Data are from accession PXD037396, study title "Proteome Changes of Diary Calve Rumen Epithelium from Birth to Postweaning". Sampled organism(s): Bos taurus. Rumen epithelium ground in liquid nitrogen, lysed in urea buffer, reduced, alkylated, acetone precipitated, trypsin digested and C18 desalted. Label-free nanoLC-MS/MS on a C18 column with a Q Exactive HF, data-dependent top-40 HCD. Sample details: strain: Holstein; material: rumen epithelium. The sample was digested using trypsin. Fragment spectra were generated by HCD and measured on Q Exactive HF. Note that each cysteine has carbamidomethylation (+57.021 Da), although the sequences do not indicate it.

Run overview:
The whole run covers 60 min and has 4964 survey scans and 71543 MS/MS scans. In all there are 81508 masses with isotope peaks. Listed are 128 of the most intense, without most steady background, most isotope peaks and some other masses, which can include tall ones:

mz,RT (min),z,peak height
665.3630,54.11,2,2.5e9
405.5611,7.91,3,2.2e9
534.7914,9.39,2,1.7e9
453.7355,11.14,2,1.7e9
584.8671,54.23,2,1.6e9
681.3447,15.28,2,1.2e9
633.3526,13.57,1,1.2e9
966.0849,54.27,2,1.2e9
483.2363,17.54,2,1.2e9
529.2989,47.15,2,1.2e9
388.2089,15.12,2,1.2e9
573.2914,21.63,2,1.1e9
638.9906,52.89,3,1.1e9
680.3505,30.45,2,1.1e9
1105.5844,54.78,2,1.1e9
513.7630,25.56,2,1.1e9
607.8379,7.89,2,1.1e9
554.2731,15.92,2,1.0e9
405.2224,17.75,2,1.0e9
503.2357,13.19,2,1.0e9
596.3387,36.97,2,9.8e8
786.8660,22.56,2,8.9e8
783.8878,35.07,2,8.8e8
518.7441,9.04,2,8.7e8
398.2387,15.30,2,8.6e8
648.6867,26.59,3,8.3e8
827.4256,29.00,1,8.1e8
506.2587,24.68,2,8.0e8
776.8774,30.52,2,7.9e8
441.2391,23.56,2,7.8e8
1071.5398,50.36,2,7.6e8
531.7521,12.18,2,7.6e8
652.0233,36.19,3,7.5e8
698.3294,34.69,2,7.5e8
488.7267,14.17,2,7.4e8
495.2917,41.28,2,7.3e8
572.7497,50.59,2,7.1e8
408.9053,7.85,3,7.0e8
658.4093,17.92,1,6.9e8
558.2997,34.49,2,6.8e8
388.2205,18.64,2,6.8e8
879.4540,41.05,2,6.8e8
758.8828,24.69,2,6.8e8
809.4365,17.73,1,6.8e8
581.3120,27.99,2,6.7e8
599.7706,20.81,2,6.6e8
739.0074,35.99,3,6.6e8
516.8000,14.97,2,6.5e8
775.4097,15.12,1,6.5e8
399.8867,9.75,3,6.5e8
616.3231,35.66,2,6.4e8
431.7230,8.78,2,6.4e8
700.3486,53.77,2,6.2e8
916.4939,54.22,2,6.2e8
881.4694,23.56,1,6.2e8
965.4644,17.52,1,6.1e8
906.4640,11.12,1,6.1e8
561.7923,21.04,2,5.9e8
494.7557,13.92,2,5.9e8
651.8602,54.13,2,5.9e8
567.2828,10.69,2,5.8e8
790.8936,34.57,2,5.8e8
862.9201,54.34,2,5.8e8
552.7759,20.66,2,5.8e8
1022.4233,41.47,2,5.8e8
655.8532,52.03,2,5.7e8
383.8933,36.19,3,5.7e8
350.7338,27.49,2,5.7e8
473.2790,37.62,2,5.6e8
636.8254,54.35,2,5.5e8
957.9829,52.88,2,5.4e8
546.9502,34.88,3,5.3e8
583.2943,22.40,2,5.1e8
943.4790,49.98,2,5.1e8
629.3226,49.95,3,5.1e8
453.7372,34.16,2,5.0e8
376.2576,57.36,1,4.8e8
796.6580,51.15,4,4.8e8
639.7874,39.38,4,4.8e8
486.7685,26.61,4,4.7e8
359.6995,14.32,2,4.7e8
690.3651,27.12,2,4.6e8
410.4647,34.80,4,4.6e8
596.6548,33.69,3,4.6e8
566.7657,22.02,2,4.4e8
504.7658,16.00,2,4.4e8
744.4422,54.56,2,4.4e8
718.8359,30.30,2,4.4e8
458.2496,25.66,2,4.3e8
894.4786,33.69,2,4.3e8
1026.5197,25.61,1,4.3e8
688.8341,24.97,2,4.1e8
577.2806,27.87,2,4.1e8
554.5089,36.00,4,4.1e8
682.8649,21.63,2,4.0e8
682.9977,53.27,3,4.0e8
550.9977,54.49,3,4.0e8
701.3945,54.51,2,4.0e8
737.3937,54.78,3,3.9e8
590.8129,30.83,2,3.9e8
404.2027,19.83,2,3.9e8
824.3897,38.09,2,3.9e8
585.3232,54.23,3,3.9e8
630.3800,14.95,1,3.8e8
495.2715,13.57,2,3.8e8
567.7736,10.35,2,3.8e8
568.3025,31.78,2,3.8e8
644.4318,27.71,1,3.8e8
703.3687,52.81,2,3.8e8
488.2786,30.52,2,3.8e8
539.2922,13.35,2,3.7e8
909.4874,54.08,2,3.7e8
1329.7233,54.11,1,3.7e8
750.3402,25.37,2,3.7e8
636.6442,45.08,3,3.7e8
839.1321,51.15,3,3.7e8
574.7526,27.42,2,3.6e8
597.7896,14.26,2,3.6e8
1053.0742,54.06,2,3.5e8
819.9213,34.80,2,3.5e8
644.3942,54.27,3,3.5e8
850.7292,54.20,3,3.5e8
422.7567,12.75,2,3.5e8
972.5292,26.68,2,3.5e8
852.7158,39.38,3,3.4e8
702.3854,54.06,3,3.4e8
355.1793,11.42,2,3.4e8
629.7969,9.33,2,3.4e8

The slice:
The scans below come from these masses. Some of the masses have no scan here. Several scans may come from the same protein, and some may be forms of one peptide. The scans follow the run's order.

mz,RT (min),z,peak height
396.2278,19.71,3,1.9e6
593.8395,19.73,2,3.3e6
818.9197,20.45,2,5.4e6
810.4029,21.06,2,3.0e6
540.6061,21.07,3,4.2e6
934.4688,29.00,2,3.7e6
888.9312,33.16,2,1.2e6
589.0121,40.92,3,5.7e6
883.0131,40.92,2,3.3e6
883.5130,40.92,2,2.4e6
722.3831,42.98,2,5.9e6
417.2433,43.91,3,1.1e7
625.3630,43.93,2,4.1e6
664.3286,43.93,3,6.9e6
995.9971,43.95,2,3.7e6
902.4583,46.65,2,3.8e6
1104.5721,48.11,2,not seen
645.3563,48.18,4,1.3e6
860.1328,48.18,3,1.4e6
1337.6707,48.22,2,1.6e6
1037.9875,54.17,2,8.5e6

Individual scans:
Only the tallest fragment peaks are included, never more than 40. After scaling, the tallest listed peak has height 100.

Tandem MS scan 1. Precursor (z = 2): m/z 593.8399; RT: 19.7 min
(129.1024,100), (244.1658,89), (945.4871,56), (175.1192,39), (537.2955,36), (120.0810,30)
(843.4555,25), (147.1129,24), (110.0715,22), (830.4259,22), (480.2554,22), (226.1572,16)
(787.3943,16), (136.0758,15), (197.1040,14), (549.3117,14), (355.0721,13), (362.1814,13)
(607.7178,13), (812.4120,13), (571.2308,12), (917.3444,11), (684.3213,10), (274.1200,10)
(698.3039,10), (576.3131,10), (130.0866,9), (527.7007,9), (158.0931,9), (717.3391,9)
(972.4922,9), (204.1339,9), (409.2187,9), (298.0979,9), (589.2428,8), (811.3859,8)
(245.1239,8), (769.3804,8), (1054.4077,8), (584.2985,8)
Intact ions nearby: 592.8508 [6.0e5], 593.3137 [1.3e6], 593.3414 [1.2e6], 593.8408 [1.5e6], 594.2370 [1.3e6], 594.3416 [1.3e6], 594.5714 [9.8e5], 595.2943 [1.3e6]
Explained peaks: 147.1129 [y1] | 244.1658 [y2] | 945.4871 [y9] | 537.2955 [y10++] | 830.4259 [b8] | 129.1024 [y1-H2O] | 130.0866 [y1-NH3] | 226.1572 [y2-H2O] | 812.4120 [b8-H2O]
Best candidate: IKGDLDTSIPK, 99%
Protein: AHNAK nucleoprotein (AHNAK, A0A3Q1NE82)

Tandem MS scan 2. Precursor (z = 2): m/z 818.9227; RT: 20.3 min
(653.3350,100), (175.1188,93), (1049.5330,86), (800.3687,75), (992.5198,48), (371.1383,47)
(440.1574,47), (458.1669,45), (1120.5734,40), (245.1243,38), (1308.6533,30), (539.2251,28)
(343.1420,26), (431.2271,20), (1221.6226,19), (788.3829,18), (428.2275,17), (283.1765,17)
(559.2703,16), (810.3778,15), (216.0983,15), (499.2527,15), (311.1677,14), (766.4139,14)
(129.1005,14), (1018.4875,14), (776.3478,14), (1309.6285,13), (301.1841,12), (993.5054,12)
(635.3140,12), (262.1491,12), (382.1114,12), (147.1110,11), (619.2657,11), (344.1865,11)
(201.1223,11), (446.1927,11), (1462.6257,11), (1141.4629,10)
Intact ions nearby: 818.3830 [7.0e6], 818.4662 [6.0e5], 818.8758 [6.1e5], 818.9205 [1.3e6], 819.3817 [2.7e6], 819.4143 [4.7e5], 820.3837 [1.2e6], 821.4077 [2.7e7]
Explained peaks: 147.1110 [y1] | 428.2275 [y4] | 499.2527 [y5] | 653.3350 [y7] | 766.4139 [y8] | 992.5198 [y10] | 1049.5330 [y11] | 1120.5734 [y12] | 1221.6226 [y13] | 1308.6533 [y14] | 216.0983 [b3] | 129.1005 [y1-H2O] | 635.3140 [y7-H2O] | 311.1677 [b4-H2O]
Best candidate: AGSISTAGPELPGAGHSK, 99%
Protein: AHNAK nucleoprotein (AHNAK, A0A3Q1NE82)

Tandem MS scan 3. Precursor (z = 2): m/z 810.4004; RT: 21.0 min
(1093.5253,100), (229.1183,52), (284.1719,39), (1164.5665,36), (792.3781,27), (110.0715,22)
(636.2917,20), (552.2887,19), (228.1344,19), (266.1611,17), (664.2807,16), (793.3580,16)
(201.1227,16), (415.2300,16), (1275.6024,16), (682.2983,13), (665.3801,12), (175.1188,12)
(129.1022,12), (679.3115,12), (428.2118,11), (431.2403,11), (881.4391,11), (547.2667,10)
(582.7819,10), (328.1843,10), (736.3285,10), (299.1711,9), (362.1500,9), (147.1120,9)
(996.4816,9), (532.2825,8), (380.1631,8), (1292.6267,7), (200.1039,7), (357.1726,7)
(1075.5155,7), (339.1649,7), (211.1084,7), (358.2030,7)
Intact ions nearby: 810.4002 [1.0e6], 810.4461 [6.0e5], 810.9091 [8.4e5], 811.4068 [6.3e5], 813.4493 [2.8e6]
Explained peaks: 147.1120 [y1] | 358.2030 [y4] | 415.2300 [y5] | 552.2887 [y6] | 665.3801 [y7] | 881.4391 [y9] | 996.4816 [y10] | 1093.5253 [y11] | 547.2667 [y11++] | 1164.5665 [y12] | 582.7819 [y12++] | 1292.6267 [y13] | 229.1183 [b2] | 328.1843 [b3] | 129.1022 [y1-H2O] | 1075.5155 [y11-H2O] | 1275.6024 [y13-NH3] | 211.1084 [b2-H2O] | 201.1227 [a2] | 200.1039 [internal QA] | 228.1344 [internal VQ] | 299.1711 [internal VQA] | 428.2118 [internal EVQA] | 110.0715 [H immonium]
Best candidate: VEVQAPDTDIHGPGGK, 99%
Protein: AHNAK nucleoprotein (AHNAK, A0A3Q1NE82)

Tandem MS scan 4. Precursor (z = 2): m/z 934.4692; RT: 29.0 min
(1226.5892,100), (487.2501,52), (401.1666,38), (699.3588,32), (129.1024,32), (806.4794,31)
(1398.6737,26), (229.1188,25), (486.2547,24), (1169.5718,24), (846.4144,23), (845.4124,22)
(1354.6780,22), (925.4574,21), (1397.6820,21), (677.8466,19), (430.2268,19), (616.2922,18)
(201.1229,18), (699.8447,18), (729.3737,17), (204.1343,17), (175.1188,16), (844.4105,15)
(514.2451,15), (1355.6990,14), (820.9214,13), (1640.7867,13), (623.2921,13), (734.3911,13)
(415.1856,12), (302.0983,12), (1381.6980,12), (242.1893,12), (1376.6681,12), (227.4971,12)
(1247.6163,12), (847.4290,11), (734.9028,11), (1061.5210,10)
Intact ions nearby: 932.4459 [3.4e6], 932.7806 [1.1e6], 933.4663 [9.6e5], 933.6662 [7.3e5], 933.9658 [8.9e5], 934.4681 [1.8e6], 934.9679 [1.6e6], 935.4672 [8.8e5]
Explained peaks: 204.1343 [y2] | 430.2268 [y4] | 487.2501 [y5] | 616.2922 [y6] | 729.3737 [y7] | 844.4105 [y8] | 1169.5718 [y11] | 1226.5892 [y12] | 1354.6780 [y13] | 677.8466 [y13++] | 734.3911 [y14++] | 229.1188 [b2] | 401.1666 [b4] | 514.2451 [b5] | 699.3588 [b7] | 925.4574 [b9] | 1381.6980 [b13] | 129.1024 [y1-H2O] | 201.1229 [a2] | 486.2547 [a5] | 302.0983 [internal EGD]
Best candidate: VEGDLKGPEVDIEGPEGK, 99%
Protein: AHNAK nucleoprotein (AHNAK, A0A3Q1NE82)

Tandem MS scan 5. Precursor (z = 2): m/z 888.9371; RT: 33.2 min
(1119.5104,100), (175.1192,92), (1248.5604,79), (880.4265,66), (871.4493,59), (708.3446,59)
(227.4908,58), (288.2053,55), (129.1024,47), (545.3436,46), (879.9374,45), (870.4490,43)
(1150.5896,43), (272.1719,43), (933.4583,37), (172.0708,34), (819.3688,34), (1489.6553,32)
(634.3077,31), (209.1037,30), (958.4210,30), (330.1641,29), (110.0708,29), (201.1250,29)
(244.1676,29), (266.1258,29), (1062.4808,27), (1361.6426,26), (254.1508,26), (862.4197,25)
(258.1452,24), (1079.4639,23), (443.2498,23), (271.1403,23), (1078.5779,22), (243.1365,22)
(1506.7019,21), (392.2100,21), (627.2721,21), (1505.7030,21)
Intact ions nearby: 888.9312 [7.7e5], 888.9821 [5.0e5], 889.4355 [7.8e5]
Explained peaks: 244.1676 [y2] | 634.3077 [y6] | 862.4197 [y8] | 933.4583 [y9] | 1062.4808 [y10] | 1119.5104 [y11] | 1248.5604 [y12] | 1361.6426 [y13] | 1505.7030 [y15] | 129.1024 [y1-H2O] | 254.1508 [b3-H2O] | 879.9374 [p-H2O++] | 880.4265 [p-NH3++] | 258.1452 [internal SLG] | 1506.7019 [y15 13C]
Best candidate: ASLGSLEGEAEVDTSSPK, 90%
Protein: AHNAK nucleoprotein (AHNAK, A0A3Q1NE82)

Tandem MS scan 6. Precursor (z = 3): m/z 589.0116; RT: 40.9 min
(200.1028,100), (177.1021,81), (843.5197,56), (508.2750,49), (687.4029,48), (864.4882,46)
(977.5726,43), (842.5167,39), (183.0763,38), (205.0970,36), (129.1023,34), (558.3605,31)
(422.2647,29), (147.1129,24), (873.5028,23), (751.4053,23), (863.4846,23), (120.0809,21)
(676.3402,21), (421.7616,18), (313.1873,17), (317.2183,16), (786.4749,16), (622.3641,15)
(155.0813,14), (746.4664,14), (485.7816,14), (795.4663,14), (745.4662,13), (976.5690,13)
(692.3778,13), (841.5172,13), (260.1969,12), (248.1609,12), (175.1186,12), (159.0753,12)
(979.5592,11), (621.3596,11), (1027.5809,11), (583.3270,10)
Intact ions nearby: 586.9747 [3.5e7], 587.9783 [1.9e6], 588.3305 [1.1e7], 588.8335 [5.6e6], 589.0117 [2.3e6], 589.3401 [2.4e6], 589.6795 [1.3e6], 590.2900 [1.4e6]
Explained peaks: 147.1129 [y1] | 260.1969 [y2] | 317.2183 [y3] | 558.3605 [y6] | 687.4029 [y7] | 786.4749 [y8] | 873.5028 [y9] | 485.7816 [y10++] | 1027.5809 [y11] | 621.3596 [y13++] | 795.4663 [b8] | 979.5592 [b10] | 129.1023 [y1-H2O]
Best candidate: LKGPQITGPSVEGALGLK, 99%
Protein: AHNAK nucleoprotein (AHNAK, A0A3Q1NE82)
Probable second peptide in the scan: AQILELPYTK [z=2] - 200.1028 [b2] | 248.1609 [y2] | 313.1873 [b3] | 508.2750 [y4] | 863.4846 [y7] | 976.5690 [y8]

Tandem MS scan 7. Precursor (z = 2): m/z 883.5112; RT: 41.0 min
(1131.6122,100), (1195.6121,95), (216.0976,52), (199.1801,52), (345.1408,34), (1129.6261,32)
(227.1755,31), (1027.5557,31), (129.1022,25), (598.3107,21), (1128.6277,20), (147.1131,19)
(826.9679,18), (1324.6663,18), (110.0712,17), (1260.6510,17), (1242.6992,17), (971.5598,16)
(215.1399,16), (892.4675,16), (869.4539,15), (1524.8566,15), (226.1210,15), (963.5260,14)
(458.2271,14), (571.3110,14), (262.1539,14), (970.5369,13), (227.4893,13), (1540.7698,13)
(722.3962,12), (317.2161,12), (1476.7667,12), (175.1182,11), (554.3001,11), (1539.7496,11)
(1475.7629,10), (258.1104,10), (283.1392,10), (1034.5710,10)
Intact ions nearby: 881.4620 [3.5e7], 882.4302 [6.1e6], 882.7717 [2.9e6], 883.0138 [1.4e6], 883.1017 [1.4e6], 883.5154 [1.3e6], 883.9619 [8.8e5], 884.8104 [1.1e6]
Explained peaks: 147.1131 [y1] | 317.2161 [y3] | 1128.6277 [y12] | 826.9679 [y17++] | 129.1022 [y1-H2O] | 963.5260 [b10-NH3]
Best candidate: LKGPQ[+0.9840]ITGPSVEGALGLK, 20%; alternatively LKGPQITGPSVEGALGLK picked at isotope +1, 15%
Protein: AHNAK nucleoprotein (AHNAK, A0A3Q1NE82), if the peptide is right

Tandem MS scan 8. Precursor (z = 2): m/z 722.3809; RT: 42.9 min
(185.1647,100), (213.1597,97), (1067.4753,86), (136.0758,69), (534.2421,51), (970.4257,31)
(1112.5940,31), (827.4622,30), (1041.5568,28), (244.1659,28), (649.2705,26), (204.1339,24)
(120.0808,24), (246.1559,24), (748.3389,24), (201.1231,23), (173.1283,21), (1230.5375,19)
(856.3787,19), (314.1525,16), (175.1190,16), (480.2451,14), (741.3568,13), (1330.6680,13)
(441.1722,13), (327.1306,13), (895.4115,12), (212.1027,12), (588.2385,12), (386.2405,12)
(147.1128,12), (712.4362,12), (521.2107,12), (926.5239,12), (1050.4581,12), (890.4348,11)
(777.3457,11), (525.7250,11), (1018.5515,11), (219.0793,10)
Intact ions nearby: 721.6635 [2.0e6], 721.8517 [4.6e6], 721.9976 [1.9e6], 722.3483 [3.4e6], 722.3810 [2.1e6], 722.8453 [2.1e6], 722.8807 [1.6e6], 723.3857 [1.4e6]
Explained peaks: 147.1128 [y1] | 244.1659 [y2] | 386.2405 [y4] | 712.4362 [y7] | 827.4622 [y8] | 926.5239 [y9] | 1041.5568 [y10] | 1112.5940 [y11] | 1330.6680 [y13] | 201.1231 [b2] | 314.1525 [b3-H2O] | 173.1283 [a2]
Best candidate: ISMADVDLNVAAPK, 99%
Protein: AHNAK nucleoprotein (AHNAK, A0A3Q1NE82)
Probable second peptide in the scan: VLYPNDNFFEGK [z=2] - 204.1339 [y2] | 213.1597 [b2] | 480.2451 [y4] | 741.3568 [y6] | 856.3787 [y7] | 970.4257 [y8] | 1067.4753 [y9] | 1230.5375 [y10]

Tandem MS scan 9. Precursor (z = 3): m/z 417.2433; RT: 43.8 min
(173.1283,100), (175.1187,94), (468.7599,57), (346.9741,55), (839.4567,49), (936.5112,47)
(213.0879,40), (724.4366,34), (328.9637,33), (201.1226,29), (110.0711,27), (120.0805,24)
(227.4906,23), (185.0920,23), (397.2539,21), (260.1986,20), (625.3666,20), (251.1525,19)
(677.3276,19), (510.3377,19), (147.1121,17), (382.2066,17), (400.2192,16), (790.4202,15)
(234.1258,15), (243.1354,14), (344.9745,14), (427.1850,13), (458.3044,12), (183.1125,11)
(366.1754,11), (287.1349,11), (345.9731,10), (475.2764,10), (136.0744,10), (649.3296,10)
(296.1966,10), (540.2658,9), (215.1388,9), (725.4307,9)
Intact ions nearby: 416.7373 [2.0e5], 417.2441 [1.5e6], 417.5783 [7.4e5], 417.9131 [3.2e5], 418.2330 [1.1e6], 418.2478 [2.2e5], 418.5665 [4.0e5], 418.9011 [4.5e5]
Explained peaks: 147.1121 [y1] | 260.1986 [y2] | 397.2539 [y3] | 510.3377 [y4] | 724.4366 [y6] | 839.4567 [y7] | 936.5112 [y8] | 468.7599 [y8++] | 201.1226 [b2] | 183.1125 [b2-H2O] | 296.1966 [b3-H2O] | 173.1283 [a2] | 185.0920 [internal PD-CO] | 213.0879 [internal PD] | 366.1754 [internal DLH] | 540.2658 [internal PDVDL] | 677.3276 [internal PDVDLH] | 110.0711 [H immonium]
Best candidate: ISIPDVDLHLK, 99%
Protein: AHNAK nucleoprotein (AHNAK, A0A3Q1NE82)

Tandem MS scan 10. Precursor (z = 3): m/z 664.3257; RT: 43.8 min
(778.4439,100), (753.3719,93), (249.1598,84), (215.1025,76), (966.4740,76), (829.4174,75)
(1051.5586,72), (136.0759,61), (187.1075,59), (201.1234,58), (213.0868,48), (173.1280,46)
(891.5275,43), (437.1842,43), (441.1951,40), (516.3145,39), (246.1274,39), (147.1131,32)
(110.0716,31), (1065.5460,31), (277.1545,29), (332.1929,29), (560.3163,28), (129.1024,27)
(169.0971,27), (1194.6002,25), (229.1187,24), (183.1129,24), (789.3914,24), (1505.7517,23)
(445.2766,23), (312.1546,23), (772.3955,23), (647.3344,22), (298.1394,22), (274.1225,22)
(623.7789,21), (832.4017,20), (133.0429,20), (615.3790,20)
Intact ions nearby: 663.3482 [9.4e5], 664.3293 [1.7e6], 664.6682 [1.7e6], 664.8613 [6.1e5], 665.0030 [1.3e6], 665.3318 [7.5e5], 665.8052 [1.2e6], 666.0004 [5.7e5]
Explained peaks: 147.1131 [y1] | 560.3163 [y4] | 772.3955 [y6] | 829.4174 [y7] | 966.4740 [y8] | 1065.5460 [y9] | 1194.6002 [y10] | 647.3344 [y11++] | 1505.7517 [y13] | 753.3719 [y13++] | 832.4017 [y15++] | 215.1025 [b2] | 129.1024 [y1-H2O] | 187.1075 [a2] | 312.1546 [internal PDV] | 441.1951 [internal PDVE] | 110.0716 [H immonium]
Best candidate: VDLSAPDVEVHGPDWNLK, 90%
Protein: AHNAK nucleoprotein (AHNAK, A0A3Q1NE82)
Probable second peptide in the scan: LYCIYVAIGQK [z=2] - 277.1545 [b2] | 332.1929 [y3] | 437.1842 [b3] | 445.2766 [y4] | 516.3145 [y5] | 615.3790 [y6] | 778.4439 [y7] | 891.5275 [y8] | 1051.5586 [y9]

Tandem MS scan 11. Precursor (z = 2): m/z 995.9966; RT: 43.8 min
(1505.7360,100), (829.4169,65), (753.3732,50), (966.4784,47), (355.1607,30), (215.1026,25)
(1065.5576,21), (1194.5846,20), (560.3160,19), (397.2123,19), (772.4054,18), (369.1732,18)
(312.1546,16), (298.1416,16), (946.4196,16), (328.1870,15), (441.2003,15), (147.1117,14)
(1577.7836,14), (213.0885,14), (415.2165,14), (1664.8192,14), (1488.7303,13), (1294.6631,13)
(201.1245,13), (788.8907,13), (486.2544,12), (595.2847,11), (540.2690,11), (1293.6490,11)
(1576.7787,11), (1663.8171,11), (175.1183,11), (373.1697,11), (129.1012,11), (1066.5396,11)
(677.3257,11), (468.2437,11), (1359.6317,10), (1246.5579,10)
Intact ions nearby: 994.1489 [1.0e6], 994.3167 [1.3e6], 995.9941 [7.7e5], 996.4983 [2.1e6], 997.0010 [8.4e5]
Same neutral mass as scan 10, in a different charge state and at about the same time. The peaks in common include that scan's y4, y6, y7, y8, y9, y10, y13 and y13++.
Explained peaks: 147.1117 [y1] | 560.3160 [y4] | 772.4054 [y6] | 829.4169 [y7] | 966.4784 [y8] | 1065.5576 [y9] | 1194.5846 [y10] | 1293.6490 [y11] | 1505.7360 [y13] | 753.3732 [y13++] | 1576.7787 [y14] | 788.8907 [y14++] | 1663.8171 [y15] | 215.1026 [b2] | 328.1870 [b3] | 415.2165 [b4] | 486.2544 [b5] | 129.1012 [y1-H2O] | 1488.7303 [y13-NH3] | 397.2123 [b4-H2O] | 468.2437 [b5-H2O] | 201.1245 [internal LS] | 213.0885 [internal PD] | 312.1546 [internal PDV] | 441.2003 [internal PDVE] | 540.2690 [internal PDVEV] | 677.3257 [internal PDVEVH] | 1294.6631 [y11 13C] | 1577.7836 [y14 13C] | 1664.8192 [y15 13C]
Best candidate: VDLSAPDVEVHGPDWNLK, 99%
Protein: AHNAK nucleoprotein (AHNAK, A0A3Q1NE82)

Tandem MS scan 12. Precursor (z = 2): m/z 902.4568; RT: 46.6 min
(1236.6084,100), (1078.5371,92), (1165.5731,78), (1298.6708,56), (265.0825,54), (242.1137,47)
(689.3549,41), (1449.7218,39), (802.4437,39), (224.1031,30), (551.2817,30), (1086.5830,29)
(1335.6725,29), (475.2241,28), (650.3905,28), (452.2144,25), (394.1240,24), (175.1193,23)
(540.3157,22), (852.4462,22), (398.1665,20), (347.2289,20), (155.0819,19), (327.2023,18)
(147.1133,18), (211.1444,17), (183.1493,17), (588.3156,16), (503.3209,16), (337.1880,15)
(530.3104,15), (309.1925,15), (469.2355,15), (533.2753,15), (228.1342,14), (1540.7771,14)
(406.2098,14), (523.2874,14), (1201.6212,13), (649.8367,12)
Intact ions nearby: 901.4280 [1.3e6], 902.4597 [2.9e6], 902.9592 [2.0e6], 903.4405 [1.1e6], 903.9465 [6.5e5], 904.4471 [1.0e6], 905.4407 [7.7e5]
Explained peaks: 147.1133 [y1] | 347.2289 [y3] | 503.3209 [y5] | 650.3905 [y6] | 852.4462 [y8] | 1078.5371 [y10] | 1165.5731 [y11] | 1236.6084 [y12] | 1335.6725 [y13] | 1449.7218 [y14] | 155.0819 [b2] | 242.1137 [b3] | 469.2355 [b5] | 224.1031 [b3-H2O] | 337.1880 [b4-H2O] | 452.2144 [b5-NH3] | 551.2817 [b6-NH3] | 228.1342 [internal LN] | 327.2023 [internal LNV]
Best candidate: GPSLNVASPESDFGVSLK, 99%
Protein: AHNAK nucleoprotein (AHNAK, A0A3Q1NE82)

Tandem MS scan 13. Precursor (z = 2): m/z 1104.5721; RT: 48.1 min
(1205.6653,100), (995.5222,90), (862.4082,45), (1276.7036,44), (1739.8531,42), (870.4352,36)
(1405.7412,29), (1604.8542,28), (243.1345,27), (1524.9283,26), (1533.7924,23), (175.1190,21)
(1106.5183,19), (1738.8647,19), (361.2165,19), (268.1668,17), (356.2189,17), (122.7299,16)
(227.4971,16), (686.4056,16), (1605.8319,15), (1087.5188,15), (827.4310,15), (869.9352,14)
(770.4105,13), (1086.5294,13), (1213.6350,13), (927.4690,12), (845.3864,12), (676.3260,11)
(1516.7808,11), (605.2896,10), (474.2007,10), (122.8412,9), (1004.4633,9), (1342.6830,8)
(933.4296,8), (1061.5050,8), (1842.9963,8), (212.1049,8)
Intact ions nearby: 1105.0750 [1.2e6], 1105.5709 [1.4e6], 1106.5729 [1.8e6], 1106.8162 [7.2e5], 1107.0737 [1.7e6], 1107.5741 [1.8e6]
Explained peaks: 175.1190 [y1] | 1213.6350 [y12] | 1342.6830 [y13] | 1739.8531 [y16] | 870.4352 [y16++] | 243.1345 [b2] | 356.2189 [b3] | 995.5222 [b8]
Best candidate: ELLLPNWQ[+0.9840]GSGSHGLTITQR, 75%; alternatively ELLLPN[+0.9840]WQGSGSHGLTITQR, 10%
Protein: AHNAK nucleoprotein (AHNAK, A0A3Q1NE82)

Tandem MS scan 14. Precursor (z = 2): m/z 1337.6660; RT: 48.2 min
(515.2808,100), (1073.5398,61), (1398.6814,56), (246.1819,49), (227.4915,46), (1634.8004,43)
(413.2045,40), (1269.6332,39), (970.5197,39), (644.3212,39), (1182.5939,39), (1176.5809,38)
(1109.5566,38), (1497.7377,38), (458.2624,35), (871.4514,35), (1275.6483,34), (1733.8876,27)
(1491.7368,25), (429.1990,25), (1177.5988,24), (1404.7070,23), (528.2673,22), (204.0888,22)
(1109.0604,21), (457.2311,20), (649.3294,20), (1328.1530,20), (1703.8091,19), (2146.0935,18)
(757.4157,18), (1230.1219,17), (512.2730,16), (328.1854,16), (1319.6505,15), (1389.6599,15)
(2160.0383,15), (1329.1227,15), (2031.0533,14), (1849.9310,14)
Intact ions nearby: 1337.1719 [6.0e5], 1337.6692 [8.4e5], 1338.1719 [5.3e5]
Explained peaks: 246.1819 [y2] | 458.2624 [y4] | 515.2808 [y5] | 644.3212 [y6] | 757.4157 [y7] | 871.4514 [y8] | 970.5197 [y9] | 1182.5939 [y11] | 1269.6332 [y12] | 1398.6814 [y13] | 1497.7377 [y14] | 1634.8004 [y15] | 1733.8876 [y16] | 2146.0935 [y20] | 1073.5398 [y20++] | 1109.0604 [y21++] | 1230.1219 [y23++] | 328.1854 [b3] | 457.2311 [b4] | 528.2673 [b5] | 1176.5809 [b11] | 1275.6483 [b12] | 1404.7070 [b13] | 1491.7368 [b14] | 1703.8091 [b16] | 1328.1530 [p-H2O++] | 413.2045 [internal PSLD] | 429.1990 [internal DLEA] | 512.2730 [internal PSLDV] | 649.3294 [internal PSLDVH] | 1109.5566 [y21++ 13C]
Best candidate: VDLEAPSLDVHVESPDVNIEGPDVK picked at isotope +1, 99%
Protein: AHNAK nucleoprotein (AHNAK, A0A3Q1NE82)

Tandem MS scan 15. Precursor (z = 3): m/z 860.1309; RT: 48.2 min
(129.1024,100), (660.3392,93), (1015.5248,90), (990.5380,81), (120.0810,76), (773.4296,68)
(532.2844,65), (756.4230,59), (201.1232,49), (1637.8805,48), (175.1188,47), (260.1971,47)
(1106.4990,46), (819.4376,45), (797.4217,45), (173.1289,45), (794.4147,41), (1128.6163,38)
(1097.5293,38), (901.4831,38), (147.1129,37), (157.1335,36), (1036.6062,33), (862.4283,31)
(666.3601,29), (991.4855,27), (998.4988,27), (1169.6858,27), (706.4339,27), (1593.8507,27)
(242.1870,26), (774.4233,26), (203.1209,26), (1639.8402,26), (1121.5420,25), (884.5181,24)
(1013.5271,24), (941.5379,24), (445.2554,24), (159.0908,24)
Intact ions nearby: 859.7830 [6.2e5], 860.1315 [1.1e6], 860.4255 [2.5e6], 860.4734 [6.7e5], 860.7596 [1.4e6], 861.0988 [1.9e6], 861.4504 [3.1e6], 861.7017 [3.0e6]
Explained peaks: 147.1129 [y1] | 260.1971 [y2] | 756.4230 [y7] | 884.5181 [y8] | 1637.8805 [y15] | 819.4376 [y15++] | 242.1870 [b2] | 941.5379 [b9] | 129.1024 [y1-H2O]
Best candidate: LKGEIDVSVPELEGDLKGPQVDIK, 90%
Protein: AHNAK nucleoprotein (AHNAK, A0A3Q1NE82)

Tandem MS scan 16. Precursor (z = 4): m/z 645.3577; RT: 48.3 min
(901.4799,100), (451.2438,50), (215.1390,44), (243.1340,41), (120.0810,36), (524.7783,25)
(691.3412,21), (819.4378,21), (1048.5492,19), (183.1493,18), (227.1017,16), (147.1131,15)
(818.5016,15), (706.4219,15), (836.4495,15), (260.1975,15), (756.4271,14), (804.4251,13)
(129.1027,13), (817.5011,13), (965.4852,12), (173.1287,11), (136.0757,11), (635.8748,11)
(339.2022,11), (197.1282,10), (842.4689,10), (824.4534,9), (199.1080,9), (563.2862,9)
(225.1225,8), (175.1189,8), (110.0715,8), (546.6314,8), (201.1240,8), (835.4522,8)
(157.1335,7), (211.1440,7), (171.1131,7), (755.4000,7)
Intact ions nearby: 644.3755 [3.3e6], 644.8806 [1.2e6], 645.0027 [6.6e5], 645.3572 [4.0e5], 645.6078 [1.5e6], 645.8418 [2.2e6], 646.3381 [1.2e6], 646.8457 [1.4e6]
The same neutral mass as scan 15, in a different charge state and at about the same time. Recurring here: that scan's y1, y2, y7 and y15++.
Explained peaks: 147.1131 [y1] | 260.1975 [y2] | 756.4271 [y7] | 819.4378 [y15++] | 546.6314 [y15+++] | 842.4689 [b8] | 129.1027 [y1-H2O] | 824.4534 [b8-H2O]
Best candidate: LKGEIDVSVPELEGDLKGPQVDIK, 60%
Protein: AHNAK nucleoprotein (AHNAK, A0A3Q1NE82), if the peptide is right

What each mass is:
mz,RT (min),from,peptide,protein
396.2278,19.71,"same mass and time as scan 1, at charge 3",IKGDLDTSIPK,AHNAK
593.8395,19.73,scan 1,IKGDLDTSIPK,AHNAK
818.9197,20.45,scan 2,AGSISTAGPELPGAGHSK,AHNAK
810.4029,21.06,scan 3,VEVQAPDTDIHGPGGK,AHNAK
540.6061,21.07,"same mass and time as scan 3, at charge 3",VEVQAPDTDIHGPGGK,AHNAK
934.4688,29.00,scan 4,VEGDLKGPEVDIEGPEGK,AHNAK
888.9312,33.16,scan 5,ASLGSLEGEAEVDTSSPK,AHNAK
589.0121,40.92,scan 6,LKGPQITGPSVEGALGLK,AHNAK
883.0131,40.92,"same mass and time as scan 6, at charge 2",LKGPQITGPSVEGALGLK,AHNAK
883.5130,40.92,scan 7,LKGPQ[+0.9840]ITGPSVEGALGLK (only a guess),"AHNAK, if the peptide is right"
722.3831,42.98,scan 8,ISMADVDLNVAAPK,AHNAK
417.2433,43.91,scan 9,ISIPDVDLHLK,AHNAK
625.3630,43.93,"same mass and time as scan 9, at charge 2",ISIPDVDLHLK,AHNAK
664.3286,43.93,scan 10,VDLSAPDVEVHGPDWNLK,AHNAK
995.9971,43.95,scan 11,VDLSAPDVEVHGPDWNLK,AHNAK
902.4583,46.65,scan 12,GPSLNVASPESDFGVSLK,AHNAK
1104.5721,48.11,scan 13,ELLLPNWQ[+0.9840]GSGSHGLTITQR (site uncertain),AHNAK
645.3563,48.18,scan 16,LKGEIDVSVPELEGDLKGPQVDIK (uncertain),"AHNAK, if the peptide is right"
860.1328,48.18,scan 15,LKGEIDVSVPELEGDLKGPQVDIK,AHNAK
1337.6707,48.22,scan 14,VDLEAPSLDVHVESPDVNIEGPDVK picked at isotope +1,AHNAK
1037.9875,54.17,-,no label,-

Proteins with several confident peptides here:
- Scans 1, 2, 3, 4, 5, 6, 8, 9, 10, 11, 12, 13, 14 and 15: 13 peptides of AHNAK nucleoprotein (AHNAK, A0A3Q1NE82). These scans cover residues 10-29, 228-245, 372-389, 415-430, 571-584, 820-830, 982-999, 2053-2076, 4226-4243, 4275-4285, 4691-4715, 5295-5312 and 5498-5515 of its 5640 residues. Scans 7 and 16 may belong here too.